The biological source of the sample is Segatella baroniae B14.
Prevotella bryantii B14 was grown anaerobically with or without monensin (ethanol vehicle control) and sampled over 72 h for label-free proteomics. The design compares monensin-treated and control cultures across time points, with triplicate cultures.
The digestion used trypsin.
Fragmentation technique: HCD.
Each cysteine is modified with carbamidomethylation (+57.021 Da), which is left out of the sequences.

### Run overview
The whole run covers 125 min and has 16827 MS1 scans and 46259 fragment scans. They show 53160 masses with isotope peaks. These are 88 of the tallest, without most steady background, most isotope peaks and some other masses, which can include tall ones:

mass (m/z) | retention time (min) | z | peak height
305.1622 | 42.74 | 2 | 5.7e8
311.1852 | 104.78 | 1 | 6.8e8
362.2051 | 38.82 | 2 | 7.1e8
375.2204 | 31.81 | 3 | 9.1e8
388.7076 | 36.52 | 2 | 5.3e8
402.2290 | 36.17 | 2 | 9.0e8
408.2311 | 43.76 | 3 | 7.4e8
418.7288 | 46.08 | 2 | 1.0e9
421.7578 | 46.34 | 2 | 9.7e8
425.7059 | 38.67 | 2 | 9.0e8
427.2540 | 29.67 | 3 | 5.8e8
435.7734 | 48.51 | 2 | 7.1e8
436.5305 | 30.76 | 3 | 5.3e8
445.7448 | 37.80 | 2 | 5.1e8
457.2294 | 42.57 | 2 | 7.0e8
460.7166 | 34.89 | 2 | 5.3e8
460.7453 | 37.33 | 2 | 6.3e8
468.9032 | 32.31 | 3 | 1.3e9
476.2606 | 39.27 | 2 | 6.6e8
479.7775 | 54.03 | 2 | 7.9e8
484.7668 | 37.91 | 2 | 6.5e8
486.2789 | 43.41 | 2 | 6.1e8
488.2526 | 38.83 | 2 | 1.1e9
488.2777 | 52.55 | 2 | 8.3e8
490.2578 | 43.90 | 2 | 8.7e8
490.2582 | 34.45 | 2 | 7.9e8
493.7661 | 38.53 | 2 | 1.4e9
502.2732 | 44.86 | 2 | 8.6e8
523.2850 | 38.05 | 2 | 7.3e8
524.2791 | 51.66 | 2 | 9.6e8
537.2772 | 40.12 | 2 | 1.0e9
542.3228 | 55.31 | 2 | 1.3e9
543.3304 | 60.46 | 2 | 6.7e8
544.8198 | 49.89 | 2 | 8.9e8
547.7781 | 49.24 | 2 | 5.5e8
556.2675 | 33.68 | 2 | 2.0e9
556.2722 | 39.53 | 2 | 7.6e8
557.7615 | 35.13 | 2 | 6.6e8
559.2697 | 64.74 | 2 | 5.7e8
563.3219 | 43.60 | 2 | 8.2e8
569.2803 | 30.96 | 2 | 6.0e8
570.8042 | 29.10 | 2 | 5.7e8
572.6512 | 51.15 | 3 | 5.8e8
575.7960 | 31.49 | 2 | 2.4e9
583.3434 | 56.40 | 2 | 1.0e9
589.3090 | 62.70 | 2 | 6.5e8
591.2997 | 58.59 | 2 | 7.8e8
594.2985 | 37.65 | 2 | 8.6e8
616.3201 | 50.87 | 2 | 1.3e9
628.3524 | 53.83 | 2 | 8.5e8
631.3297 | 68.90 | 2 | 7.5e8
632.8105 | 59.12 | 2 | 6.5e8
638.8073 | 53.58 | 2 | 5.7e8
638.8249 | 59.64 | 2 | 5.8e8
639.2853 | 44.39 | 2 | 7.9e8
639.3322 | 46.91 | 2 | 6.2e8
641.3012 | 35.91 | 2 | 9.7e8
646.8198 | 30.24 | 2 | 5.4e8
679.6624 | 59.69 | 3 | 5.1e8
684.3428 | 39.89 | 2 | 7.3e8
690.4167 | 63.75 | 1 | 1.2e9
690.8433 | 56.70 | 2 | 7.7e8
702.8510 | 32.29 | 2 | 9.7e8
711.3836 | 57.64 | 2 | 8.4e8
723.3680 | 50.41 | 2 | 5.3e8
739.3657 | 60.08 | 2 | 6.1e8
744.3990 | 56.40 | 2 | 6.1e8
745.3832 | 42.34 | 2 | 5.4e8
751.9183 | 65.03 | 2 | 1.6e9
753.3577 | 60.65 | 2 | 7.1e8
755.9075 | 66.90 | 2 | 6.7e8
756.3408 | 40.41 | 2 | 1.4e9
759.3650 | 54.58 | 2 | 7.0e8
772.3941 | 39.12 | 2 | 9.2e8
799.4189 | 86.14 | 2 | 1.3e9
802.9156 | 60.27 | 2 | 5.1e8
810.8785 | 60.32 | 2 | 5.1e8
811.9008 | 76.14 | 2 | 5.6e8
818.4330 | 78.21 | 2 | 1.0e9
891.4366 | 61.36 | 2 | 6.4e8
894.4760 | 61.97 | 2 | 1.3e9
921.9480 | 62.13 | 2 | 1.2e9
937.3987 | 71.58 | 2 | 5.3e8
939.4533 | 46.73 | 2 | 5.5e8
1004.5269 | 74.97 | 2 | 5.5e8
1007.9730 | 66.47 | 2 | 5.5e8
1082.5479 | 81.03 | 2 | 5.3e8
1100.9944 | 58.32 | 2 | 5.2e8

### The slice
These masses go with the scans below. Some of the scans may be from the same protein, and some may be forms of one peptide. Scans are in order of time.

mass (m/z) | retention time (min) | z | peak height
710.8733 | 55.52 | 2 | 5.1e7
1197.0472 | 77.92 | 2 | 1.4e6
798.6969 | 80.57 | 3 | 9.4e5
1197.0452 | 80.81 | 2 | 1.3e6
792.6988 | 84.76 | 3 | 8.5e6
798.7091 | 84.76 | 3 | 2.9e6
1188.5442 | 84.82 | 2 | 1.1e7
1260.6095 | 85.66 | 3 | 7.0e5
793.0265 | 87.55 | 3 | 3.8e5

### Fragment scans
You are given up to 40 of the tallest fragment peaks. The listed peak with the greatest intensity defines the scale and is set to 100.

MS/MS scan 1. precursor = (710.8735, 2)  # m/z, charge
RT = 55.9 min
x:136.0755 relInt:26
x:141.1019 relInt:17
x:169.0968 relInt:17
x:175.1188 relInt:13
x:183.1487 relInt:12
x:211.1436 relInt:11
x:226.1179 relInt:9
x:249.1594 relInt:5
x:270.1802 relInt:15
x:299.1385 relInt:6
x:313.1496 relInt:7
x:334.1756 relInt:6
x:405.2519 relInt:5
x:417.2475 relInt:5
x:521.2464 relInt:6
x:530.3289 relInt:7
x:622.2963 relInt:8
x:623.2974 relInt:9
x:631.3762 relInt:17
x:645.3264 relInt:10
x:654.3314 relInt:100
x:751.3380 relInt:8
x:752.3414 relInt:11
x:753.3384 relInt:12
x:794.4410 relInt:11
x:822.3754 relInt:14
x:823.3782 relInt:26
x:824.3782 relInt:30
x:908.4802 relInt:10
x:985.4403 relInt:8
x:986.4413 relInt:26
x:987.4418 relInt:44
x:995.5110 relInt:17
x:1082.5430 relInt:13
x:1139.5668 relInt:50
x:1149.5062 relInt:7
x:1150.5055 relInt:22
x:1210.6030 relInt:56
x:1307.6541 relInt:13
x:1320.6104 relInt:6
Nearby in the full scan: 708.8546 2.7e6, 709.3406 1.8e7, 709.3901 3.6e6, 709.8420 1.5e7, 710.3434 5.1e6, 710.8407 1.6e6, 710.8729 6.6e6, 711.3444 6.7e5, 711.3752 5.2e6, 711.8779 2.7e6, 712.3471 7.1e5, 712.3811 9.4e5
Proposed sequence: IPAGSSNYTLLER
ID confidence: 0.99
Also possible: nothing close
Protein: RagB/SusD domain protein (PBR_1733, D8DW12, Segatella baroniae)
Peak identities:
mz,ion
136.0755,immonium Y
141.1019,int. PA-CO
169.0968,int. PA
175.1188,y1
183.1487,a2
211.1436,b2
226.1179,int. PAG
313.1496,int. PAGS
417.2475,y3
530.3289,y4
631.3762,y5
645.3264,y12-H2O++
654.3314,y12++
794.4410,y6
908.4802,y7
995.5110,y8
1082.5430,y9
1139.5668,y10
1210.6030,y11
1307.6541,y12

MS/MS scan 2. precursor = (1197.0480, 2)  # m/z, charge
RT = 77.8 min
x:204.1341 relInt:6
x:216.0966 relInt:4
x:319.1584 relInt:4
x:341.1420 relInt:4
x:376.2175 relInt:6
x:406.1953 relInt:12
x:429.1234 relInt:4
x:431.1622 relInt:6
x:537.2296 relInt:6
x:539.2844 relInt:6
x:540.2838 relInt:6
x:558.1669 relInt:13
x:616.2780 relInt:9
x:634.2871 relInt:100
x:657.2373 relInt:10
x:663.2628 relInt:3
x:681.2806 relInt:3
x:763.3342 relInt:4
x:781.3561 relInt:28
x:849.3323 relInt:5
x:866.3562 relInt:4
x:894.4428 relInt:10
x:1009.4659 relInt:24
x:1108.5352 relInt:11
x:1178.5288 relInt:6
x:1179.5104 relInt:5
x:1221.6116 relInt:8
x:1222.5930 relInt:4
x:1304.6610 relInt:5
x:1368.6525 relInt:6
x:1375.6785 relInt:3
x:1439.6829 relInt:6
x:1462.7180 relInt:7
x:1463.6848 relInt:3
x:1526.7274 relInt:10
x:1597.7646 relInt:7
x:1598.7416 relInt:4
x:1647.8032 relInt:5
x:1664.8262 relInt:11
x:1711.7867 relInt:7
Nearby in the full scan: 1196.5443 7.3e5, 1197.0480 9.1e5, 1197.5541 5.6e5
Proposed sequence: NTTGSGYNASAM(ox)LVDLFPMSDGK picked at isotope +1
ID confidence: 0.99
Also possible: nothing close
Protein: RagB/SusD domain protein (PBR_1733, D8DW12, Segatella baroniae)
Peak identities:
mz,ion
204.1341,y2
216.0966,b2
319.1584,y3
406.1953,y4
431.1622,int. PMSD
537.2296,y5
616.2780,y6-H2O
634.2871,y6
663.2628,b7-H2O
681.2806,b7
763.3342,y7-H2O
781.3561,y7
849.3323,b9-NH3
866.3562,b9
894.4428,y8
1009.4659,y9
1108.5352,y10
1221.6116,y11
1304.6610,y12-CH4SO
1368.6525,y12
1439.6829,y13
1462.7180,y14-CH4SO
1526.7274,y14
1597.7646,y15
1647.8032,y16-CH4SO
1711.7867,y16

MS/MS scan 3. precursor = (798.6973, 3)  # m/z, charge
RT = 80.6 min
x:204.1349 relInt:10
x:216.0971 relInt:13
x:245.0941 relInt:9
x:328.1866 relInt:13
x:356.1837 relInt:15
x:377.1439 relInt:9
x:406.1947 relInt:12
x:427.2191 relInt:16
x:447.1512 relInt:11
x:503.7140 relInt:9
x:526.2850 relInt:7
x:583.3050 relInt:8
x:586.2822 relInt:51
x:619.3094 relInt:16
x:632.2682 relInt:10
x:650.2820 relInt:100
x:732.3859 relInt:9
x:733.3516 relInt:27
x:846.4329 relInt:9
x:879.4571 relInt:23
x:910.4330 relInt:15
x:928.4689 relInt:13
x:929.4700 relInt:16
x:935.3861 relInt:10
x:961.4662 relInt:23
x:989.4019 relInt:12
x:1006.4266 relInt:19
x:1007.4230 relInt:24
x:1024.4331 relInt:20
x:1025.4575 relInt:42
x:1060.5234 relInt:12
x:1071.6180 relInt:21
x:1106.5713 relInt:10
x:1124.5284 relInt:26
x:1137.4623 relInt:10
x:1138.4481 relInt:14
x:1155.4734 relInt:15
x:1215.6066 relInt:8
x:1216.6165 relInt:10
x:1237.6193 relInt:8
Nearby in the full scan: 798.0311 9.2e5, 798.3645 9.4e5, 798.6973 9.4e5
Proposed sequence: NTTGSGYNASAMLVDLFPM(ox)SDGK picked at isotope +2
ID confidence: 0.85
Also possible: something else (prob. 0.15)
Protein: RagB/SusD domain protein (PBR_1733, D8DW12, Segatella baroniae)
Peak identities:
mz,ion
204.1349,y2
216.0971,b2
245.0941,int. PM(ox)
328.1866,int. LVD
406.1947,y4
447.1512,int. PM(ox)SD
586.2822,y6-CH4SO
619.3094,y11++
632.2682,y6-H2O
650.2820,y6
733.3516,y7-CH4SO
846.4329,y8-CH4SO
910.4330,y8
935.3861,b10-H2O
961.4662,y9-CH4SO
1006.4266,b11-H2O
1007.4230,b11-H2O 13C
1024.4331,b11
1025.4575,y9
1124.5284,y10
1137.4623,b12-H2O
1138.4481,b12-NH3
1155.4734,b12
1237.6193,y11

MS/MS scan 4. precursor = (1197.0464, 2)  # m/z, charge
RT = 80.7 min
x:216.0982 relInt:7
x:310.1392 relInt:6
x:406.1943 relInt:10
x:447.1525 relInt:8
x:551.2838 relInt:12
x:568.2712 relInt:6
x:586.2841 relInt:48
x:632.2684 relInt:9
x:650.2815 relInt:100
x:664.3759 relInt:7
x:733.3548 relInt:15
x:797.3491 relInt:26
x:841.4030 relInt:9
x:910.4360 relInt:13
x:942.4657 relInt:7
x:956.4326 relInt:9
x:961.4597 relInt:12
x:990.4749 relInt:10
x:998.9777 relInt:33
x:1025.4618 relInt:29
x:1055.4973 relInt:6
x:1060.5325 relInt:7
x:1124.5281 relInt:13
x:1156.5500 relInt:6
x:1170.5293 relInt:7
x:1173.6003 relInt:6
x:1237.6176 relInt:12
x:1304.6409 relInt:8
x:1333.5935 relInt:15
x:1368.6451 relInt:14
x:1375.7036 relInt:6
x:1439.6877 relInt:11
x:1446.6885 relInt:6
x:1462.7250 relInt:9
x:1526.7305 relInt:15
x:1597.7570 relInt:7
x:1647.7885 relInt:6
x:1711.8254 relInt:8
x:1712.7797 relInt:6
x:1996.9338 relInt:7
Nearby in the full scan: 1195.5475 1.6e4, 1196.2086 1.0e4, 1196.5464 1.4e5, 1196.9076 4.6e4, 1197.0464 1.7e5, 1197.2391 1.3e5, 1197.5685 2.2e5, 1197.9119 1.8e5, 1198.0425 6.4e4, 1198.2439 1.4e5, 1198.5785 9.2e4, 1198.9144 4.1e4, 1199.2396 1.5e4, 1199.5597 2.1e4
Proposed sequence: NTTGSGYNASAMLVDLFPM(ox)SDGK picked at isotope +1
ID confidence: 0.95
Also possible: nothing close
Protein: RagB/SusD domain protein (PBR_1733, D8DW12, Segatella baroniae)
Peak identities:
mz,ion
216.0982,b2
406.1943,y4
447.1525,int. PM(ox)SD
586.2841,y6-CH4SO
632.2684,y6-H2O
650.2815,y6
733.3548,y7-CH4SO
797.3491,y7
910.4360,y8
961.4597,y9-CH4SO
1025.4618,y9
1060.5325,y10-CH4SO
1124.5281,y10
1237.6176,y11
1368.6451,y12
1439.6877,y13
1462.7250,y14-CH4SO
1526.7305,y14
1597.7570,y15
1711.8254,y16

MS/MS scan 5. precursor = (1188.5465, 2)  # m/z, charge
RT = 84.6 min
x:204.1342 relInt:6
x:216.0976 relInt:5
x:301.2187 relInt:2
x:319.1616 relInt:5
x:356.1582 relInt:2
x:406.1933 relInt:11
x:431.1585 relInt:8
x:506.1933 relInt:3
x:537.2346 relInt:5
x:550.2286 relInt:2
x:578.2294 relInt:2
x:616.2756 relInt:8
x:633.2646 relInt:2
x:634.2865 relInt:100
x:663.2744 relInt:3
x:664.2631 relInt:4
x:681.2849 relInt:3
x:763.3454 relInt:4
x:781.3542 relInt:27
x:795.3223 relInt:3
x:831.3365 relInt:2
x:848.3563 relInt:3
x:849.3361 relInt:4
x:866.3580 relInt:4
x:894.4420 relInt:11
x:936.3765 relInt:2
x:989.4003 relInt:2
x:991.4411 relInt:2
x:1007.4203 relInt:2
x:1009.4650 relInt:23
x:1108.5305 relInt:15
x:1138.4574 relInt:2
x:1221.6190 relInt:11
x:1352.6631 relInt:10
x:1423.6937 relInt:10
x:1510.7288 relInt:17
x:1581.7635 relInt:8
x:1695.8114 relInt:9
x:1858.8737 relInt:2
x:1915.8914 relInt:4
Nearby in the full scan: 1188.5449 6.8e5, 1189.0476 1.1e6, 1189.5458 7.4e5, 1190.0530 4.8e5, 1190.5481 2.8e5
Proposed sequence: NTTGSGYNASAMLVDLFPMSDGK
ID confidence: 0.99
Also possible: nothing close
Protein: RagB/SusD domain protein (PBR_1733, D8DW12, Segatella baroniae)
Peak identities:
mz,ion
204.1342,y2
216.0976,b2
319.1616,y3
356.1582,b4-H2O
406.1933,y4
431.1585,int. PMSD
537.2346,y5
616.2756,y6-H2O
634.2865,y6
663.2744,b7-H2O
664.2631,b7-NH3
681.2849,b7
763.3454,y7-H2O
781.3542,y7
795.3223,b8
848.3563,b9-H2O
849.3361,b9-NH3
866.3580,b9
894.4420,y8
936.3765,b10-NH3
1009.4650,y9
1108.5305,y10
1138.4574,b12-NH3
1221.6190,y11
1352.6631,y12
1423.6937,y13
1510.7288,y14
1581.7635,y15
1695.8114,y16
1858.8737,y17
1915.8914,y18

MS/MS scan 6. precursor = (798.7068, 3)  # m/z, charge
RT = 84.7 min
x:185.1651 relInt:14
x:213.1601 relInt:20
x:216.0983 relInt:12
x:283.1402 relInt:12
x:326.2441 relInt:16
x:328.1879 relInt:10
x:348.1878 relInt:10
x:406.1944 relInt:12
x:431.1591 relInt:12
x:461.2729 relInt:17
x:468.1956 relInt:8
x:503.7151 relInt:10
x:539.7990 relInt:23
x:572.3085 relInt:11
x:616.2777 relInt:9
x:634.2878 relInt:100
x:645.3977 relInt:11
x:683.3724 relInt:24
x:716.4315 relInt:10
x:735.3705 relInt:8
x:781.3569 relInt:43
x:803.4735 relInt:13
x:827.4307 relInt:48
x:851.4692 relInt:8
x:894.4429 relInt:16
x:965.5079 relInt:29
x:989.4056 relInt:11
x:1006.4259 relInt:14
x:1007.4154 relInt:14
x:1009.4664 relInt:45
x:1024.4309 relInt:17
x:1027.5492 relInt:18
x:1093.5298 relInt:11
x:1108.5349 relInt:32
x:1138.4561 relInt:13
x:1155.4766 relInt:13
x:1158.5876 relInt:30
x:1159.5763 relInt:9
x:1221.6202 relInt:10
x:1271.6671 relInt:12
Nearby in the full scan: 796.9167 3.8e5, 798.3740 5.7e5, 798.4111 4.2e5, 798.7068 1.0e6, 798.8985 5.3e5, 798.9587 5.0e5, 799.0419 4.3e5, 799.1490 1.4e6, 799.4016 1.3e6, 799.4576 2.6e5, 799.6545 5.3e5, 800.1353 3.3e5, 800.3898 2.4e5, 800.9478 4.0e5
Proposed sequence: NTTGSGYNASAM(ox)LVDLFPMSDGK picked at isotope +2
ID confidence: 0.90
Also possible: nothing close
Protein: RagB/SusD domain protein (PBR_1733, D8DW12, Segatella baroniae)
Peak identities:
mz,ion
185.1651,int. LV-CO
213.1601,int. LV
216.0983,b2
328.1879,int. LVD
406.1944,y4
431.1591,int. PMSD
616.2777,y6-H2O
634.2878,y6
781.3569,y7
894.4429,y8
1006.4259,b11-H2O
1007.4154,b11-NH3
1009.4664,y9
1024.4309,b11
1108.5349,y10
1221.6202,y11

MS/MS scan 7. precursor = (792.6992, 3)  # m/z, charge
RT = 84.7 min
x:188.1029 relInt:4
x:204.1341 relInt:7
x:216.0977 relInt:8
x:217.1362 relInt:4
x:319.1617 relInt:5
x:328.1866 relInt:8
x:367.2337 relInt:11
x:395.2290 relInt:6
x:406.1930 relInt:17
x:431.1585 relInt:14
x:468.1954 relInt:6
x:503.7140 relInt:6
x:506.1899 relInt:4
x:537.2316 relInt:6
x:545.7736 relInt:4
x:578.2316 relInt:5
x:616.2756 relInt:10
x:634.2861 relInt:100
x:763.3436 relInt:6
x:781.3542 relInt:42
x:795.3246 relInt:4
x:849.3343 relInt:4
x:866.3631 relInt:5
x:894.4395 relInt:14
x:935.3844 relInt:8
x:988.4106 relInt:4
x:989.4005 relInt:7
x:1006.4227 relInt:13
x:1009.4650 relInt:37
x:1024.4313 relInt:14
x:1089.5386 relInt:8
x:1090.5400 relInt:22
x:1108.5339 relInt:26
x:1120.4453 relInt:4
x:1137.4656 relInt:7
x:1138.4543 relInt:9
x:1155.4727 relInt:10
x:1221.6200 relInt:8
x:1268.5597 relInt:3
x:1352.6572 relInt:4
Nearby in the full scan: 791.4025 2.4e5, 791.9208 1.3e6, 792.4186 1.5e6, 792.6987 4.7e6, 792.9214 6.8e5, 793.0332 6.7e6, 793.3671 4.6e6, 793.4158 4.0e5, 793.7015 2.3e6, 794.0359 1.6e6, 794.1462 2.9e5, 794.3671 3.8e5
The same neutral mass as scan 5, at another charge and at about the same time. The peaks in common include scan 5's y5, y6, y7, y8, y9, y10, y11 and y12.
Proposed sequence: NTTGSGYNASAMLVDLFPMSDGK
ID confidence: 0.99
Also possible: nothing close
Protein: RagB/SusD domain protein (PBR_1733, D8DW12, Segatella baroniae)
Peak identities:
mz,ion
188.1029,a2
204.1341,y2
216.0977,b2
319.1617,y3
328.1866,int. LVD
406.1930,y4
431.1585,int. PMSD
537.2316,y5
616.2756,y6-H2O
634.2861,y6
763.3436,y7-H2O
781.3542,y7
795.3246,b8
849.3343,b9-NH3
866.3631,b9
894.4395,y8
935.3844,b10-H2O
1006.4227,b11-H2O
1009.4650,y9
1024.4313,b11
1108.5339,y10
1137.4656,b12-H2O
1138.4543,b12-NH3
1155.4727,b12
1221.6200,y11
1268.5597,b13
1352.6572,y12

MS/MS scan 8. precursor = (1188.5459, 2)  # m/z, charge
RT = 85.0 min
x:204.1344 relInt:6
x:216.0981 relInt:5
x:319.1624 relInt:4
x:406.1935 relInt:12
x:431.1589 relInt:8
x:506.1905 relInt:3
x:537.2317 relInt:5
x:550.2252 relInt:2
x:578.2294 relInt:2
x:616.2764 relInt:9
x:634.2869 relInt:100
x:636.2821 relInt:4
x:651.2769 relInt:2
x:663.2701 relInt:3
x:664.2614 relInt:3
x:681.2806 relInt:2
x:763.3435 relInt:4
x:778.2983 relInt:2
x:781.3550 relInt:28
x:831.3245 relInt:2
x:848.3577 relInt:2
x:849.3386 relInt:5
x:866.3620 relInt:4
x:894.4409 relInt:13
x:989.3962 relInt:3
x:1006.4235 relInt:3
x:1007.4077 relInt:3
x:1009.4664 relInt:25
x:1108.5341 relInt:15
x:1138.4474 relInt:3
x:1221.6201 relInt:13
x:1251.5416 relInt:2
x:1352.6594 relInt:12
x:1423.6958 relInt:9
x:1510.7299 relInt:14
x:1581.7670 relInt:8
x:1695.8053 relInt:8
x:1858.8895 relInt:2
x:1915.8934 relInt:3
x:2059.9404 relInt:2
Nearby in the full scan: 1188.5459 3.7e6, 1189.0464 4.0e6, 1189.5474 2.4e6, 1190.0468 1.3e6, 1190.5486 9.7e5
Same precursor as scan 5 and at about the same time. Recurring here: scan 5's y10, y11, y12, y13, y14, y15, y16 and y18.
Proposed sequence: NTTGSGYNASAMLVDLFPMSDGK
ID confidence: 0.99
Also possible: nothing close
Protein: RagB/SusD domain protein (PBR_1733, D8DW12, Segatella baroniae)
Peak identities:
mz,ion
204.1344,y2
216.0981,b2
319.1624,y3
406.1935,y4
431.1589,int. PMSD
537.2317,y5
616.2764,y6-H2O
634.2869,y6
663.2701,b7-H2O
664.2614,b7-NH3
681.2806,b7
763.3435,y7-H2O
778.2983,b8-NH3
781.3550,y7
848.3577,b9-H2O
849.3386,b9-NH3
866.3620,b9
894.4409,y8
1006.4235,b11-H2O
1007.4077,b11-NH3
1009.4664,y9
1108.5341,y10
1138.4474,b12-NH3
1221.6201,y11
1251.5416,b13-NH3
1352.6594,y12
1423.6958,y13
1510.7299,y14
1581.7670,y15
1695.8053,y16
1915.8934,y18
2059.9404,y20

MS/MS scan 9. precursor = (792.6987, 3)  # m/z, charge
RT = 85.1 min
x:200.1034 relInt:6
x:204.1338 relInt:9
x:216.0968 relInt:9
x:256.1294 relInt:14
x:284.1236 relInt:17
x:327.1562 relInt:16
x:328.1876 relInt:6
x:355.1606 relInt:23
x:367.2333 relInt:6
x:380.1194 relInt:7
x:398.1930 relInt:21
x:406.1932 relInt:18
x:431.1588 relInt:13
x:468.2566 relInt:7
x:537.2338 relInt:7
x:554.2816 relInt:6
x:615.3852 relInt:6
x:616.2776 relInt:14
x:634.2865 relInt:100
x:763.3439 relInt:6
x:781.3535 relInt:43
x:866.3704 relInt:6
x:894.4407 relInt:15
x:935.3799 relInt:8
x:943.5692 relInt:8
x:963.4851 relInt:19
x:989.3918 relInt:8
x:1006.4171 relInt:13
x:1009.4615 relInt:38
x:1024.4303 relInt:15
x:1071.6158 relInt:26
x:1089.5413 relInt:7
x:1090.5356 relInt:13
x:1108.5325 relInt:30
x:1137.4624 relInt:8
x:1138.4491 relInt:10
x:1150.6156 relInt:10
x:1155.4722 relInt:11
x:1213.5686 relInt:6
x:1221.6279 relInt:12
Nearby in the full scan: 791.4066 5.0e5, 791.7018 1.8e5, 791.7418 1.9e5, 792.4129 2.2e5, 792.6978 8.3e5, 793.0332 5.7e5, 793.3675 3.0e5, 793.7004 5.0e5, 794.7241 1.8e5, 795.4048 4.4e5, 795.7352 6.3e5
The same precursor as scan 7 and at about the same time. Shared peaks include that scan's y4, y5, y6, y7, y8, y9, y10 and y11.
Proposed sequence: NTTGSGYNASAMLVDLFPMSDGK
ID confidence: 0.99
Also possible: nothing close
Protein: RagB/SusD domain protein (PBR_1733, D8DW12, Segatella baroniae)
Peak identities:
mz,ion
204.1338,y2
216.0968,b2
328.1876,int. LVD
406.1932,y4
431.1588,int. PMSD
537.2338,y5
616.2776,y6-H2O
634.2865,y6
763.3439,y7-H2O
781.3535,y7
866.3704,b9
894.4407,y8
935.3799,b10-H2O
1006.4171,b11-H2O
1009.4615,y9
1024.4303,b11
1108.5325,y10
1137.4624,b12-H2O
1138.4491,b12-NH3
1155.4722,b12
1221.6279,y11

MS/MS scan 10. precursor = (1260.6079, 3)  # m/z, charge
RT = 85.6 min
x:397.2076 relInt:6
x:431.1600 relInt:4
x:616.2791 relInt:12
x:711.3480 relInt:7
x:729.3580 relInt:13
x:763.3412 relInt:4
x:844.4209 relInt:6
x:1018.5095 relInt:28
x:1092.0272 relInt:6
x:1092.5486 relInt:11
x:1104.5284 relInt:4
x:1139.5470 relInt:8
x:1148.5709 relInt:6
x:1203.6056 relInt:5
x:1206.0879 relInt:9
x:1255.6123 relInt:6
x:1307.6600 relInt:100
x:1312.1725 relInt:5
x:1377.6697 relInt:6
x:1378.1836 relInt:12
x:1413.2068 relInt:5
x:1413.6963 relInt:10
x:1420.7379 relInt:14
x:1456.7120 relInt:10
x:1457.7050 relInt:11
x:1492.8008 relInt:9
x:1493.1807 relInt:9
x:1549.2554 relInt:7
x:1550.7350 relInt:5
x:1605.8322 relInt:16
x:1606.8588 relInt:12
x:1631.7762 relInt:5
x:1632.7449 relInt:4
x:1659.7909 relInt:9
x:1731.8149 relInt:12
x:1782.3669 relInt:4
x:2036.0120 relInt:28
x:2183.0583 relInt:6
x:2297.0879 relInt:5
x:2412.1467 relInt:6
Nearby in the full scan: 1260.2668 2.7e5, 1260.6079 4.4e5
Proposed sequence: NTTGSGYN(deam)ASAMLVDLFPMSDGKIPAGSSNYTLLER picked at isotope +1
ID confidence: 0.55
Also possible: NTTGSGYNASAMLVDLFPMSDGKIPAGSSNYTLLER picked at isotope +2 (prob. 0.30)
Protein: RagB/SusD domain protein (PBR_1733, D8DW12, Segatella baroniae)
Peak identities (top candidate):
mz,ion
1018.5095,y19++
1092.0272,y20++
1139.5470,y10
1148.5709,y21++
1206.0879,y22++
1255.6123,y23++
1307.6600,y12
1312.1725,y24++
1377.6697,y25++
1413.2068,y26++
1413.6963,y26++ 13C
1420.7379,y13
1456.7120,y27++
1493.1807,b30++
1605.8322,y15
1659.7909,y31++
1731.8149,y33++
1782.3669,y34++
2036.0120,y19
2183.0583,y20

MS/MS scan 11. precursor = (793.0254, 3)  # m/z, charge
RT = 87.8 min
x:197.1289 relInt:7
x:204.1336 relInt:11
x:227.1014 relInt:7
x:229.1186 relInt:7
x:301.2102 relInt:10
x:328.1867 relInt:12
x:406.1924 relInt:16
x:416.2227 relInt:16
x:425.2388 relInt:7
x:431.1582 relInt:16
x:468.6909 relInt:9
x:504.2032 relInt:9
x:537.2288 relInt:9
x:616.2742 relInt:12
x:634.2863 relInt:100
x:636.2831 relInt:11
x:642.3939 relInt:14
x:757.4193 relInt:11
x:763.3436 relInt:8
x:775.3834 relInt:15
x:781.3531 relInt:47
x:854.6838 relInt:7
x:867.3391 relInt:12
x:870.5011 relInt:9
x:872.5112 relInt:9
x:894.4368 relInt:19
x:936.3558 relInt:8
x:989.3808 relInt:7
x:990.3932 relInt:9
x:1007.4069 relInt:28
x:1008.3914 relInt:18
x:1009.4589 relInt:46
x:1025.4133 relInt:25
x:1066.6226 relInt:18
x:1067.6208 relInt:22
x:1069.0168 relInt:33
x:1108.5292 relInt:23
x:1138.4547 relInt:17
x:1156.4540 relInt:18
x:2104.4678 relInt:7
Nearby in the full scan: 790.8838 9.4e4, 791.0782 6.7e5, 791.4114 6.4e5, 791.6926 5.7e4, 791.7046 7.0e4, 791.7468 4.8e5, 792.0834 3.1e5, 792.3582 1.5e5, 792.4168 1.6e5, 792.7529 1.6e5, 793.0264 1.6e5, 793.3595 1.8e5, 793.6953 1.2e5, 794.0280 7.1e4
Relative to scan 5, this peptide measures about 0.98 Da heavier. The peaks in common include scan 5's y2, y4, y5, y6, y7, y8, y9 and y10. Shifted by that mass: scan 5's b9 to 867.3391.
Proposed sequence: N(deam)TTGSGYNASAMLVDLFPMSDGK
ID confidence: 0.75
Also possible: NTTGSGYN(deam)ASAMLVDLFPMSDGK (prob. 0.20)
Protein: RagB/SusD domain protein (PBR_1733, D8DW12, Segatella baroniae)
Peak identities (top candidate):
mz,ion
204.1336,y2
229.1186,int. DL
328.1867,int. LVD
406.1924,y4
431.1582,int. PMSD
537.2288,y5
616.2742,y6-H2O
634.2863,y6
763.3436,y7-H2O
781.3531,y7
867.3391,b9
894.4368,y8
1007.4069,b11-H2O
1008.3914,b11-NH3
1009.4589,y9
1025.4133,b11
1108.5292,y10
1156.4540,b12

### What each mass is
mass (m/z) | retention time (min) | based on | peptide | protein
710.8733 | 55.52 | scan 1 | IPAGSSNYTLLER | RagB/SusD domain protein (D8DW12)
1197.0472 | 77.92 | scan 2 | NTTGSGYNASAM(ox)LVDLFPMSDGK picked at isotope +1 | RagB/SusD domain protein (D8DW12)
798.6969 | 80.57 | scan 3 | NTTGSGYNASAMLVDLFPM(ox)SDGK picked at isotope +2 | RagB/SusD domain protein (D8DW12)
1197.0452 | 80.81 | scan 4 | NTTGSGYNASAMLVDLFPM(ox)SDGK picked at isotope +1 | RagB/SusD domain protein (D8DW12)
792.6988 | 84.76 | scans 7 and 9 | NTTGSGYNASAMLVDLFPMSDGK | RagB/SusD domain protein (D8DW12)
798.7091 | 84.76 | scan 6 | NTTGSGYNASAM(ox)LVDLFPMSDGK picked at isotope +2 | RagB/SusD domain protein (D8DW12)
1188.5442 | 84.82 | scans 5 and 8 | NTTGSGYNASAMLVDLFPMSDGK | RagB/SusD domain protein (D8DW12)
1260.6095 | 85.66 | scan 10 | NTTGSGYN(deam)ASAMLVDLFPMSDGKIPAGSSNYTLLER picked at isotope +1 (uncertain) | RagB/SusD domain protein (D8DW12)
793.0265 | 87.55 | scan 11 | N(deam)TTGSGYNASAMLVDLFPMSDGK (site uncertain) | RagB/SusD domain protein (D8DW12)

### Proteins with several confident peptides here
- Scans 1, 2, 3, 4, 5, 6, 7, 8, 9, 10 and 11: 3 peptides of RagB/SusD domain protein (PBR_1733, D8DW12, Segatella baroniae). These scans cover residues 313-348 of its 715 residues.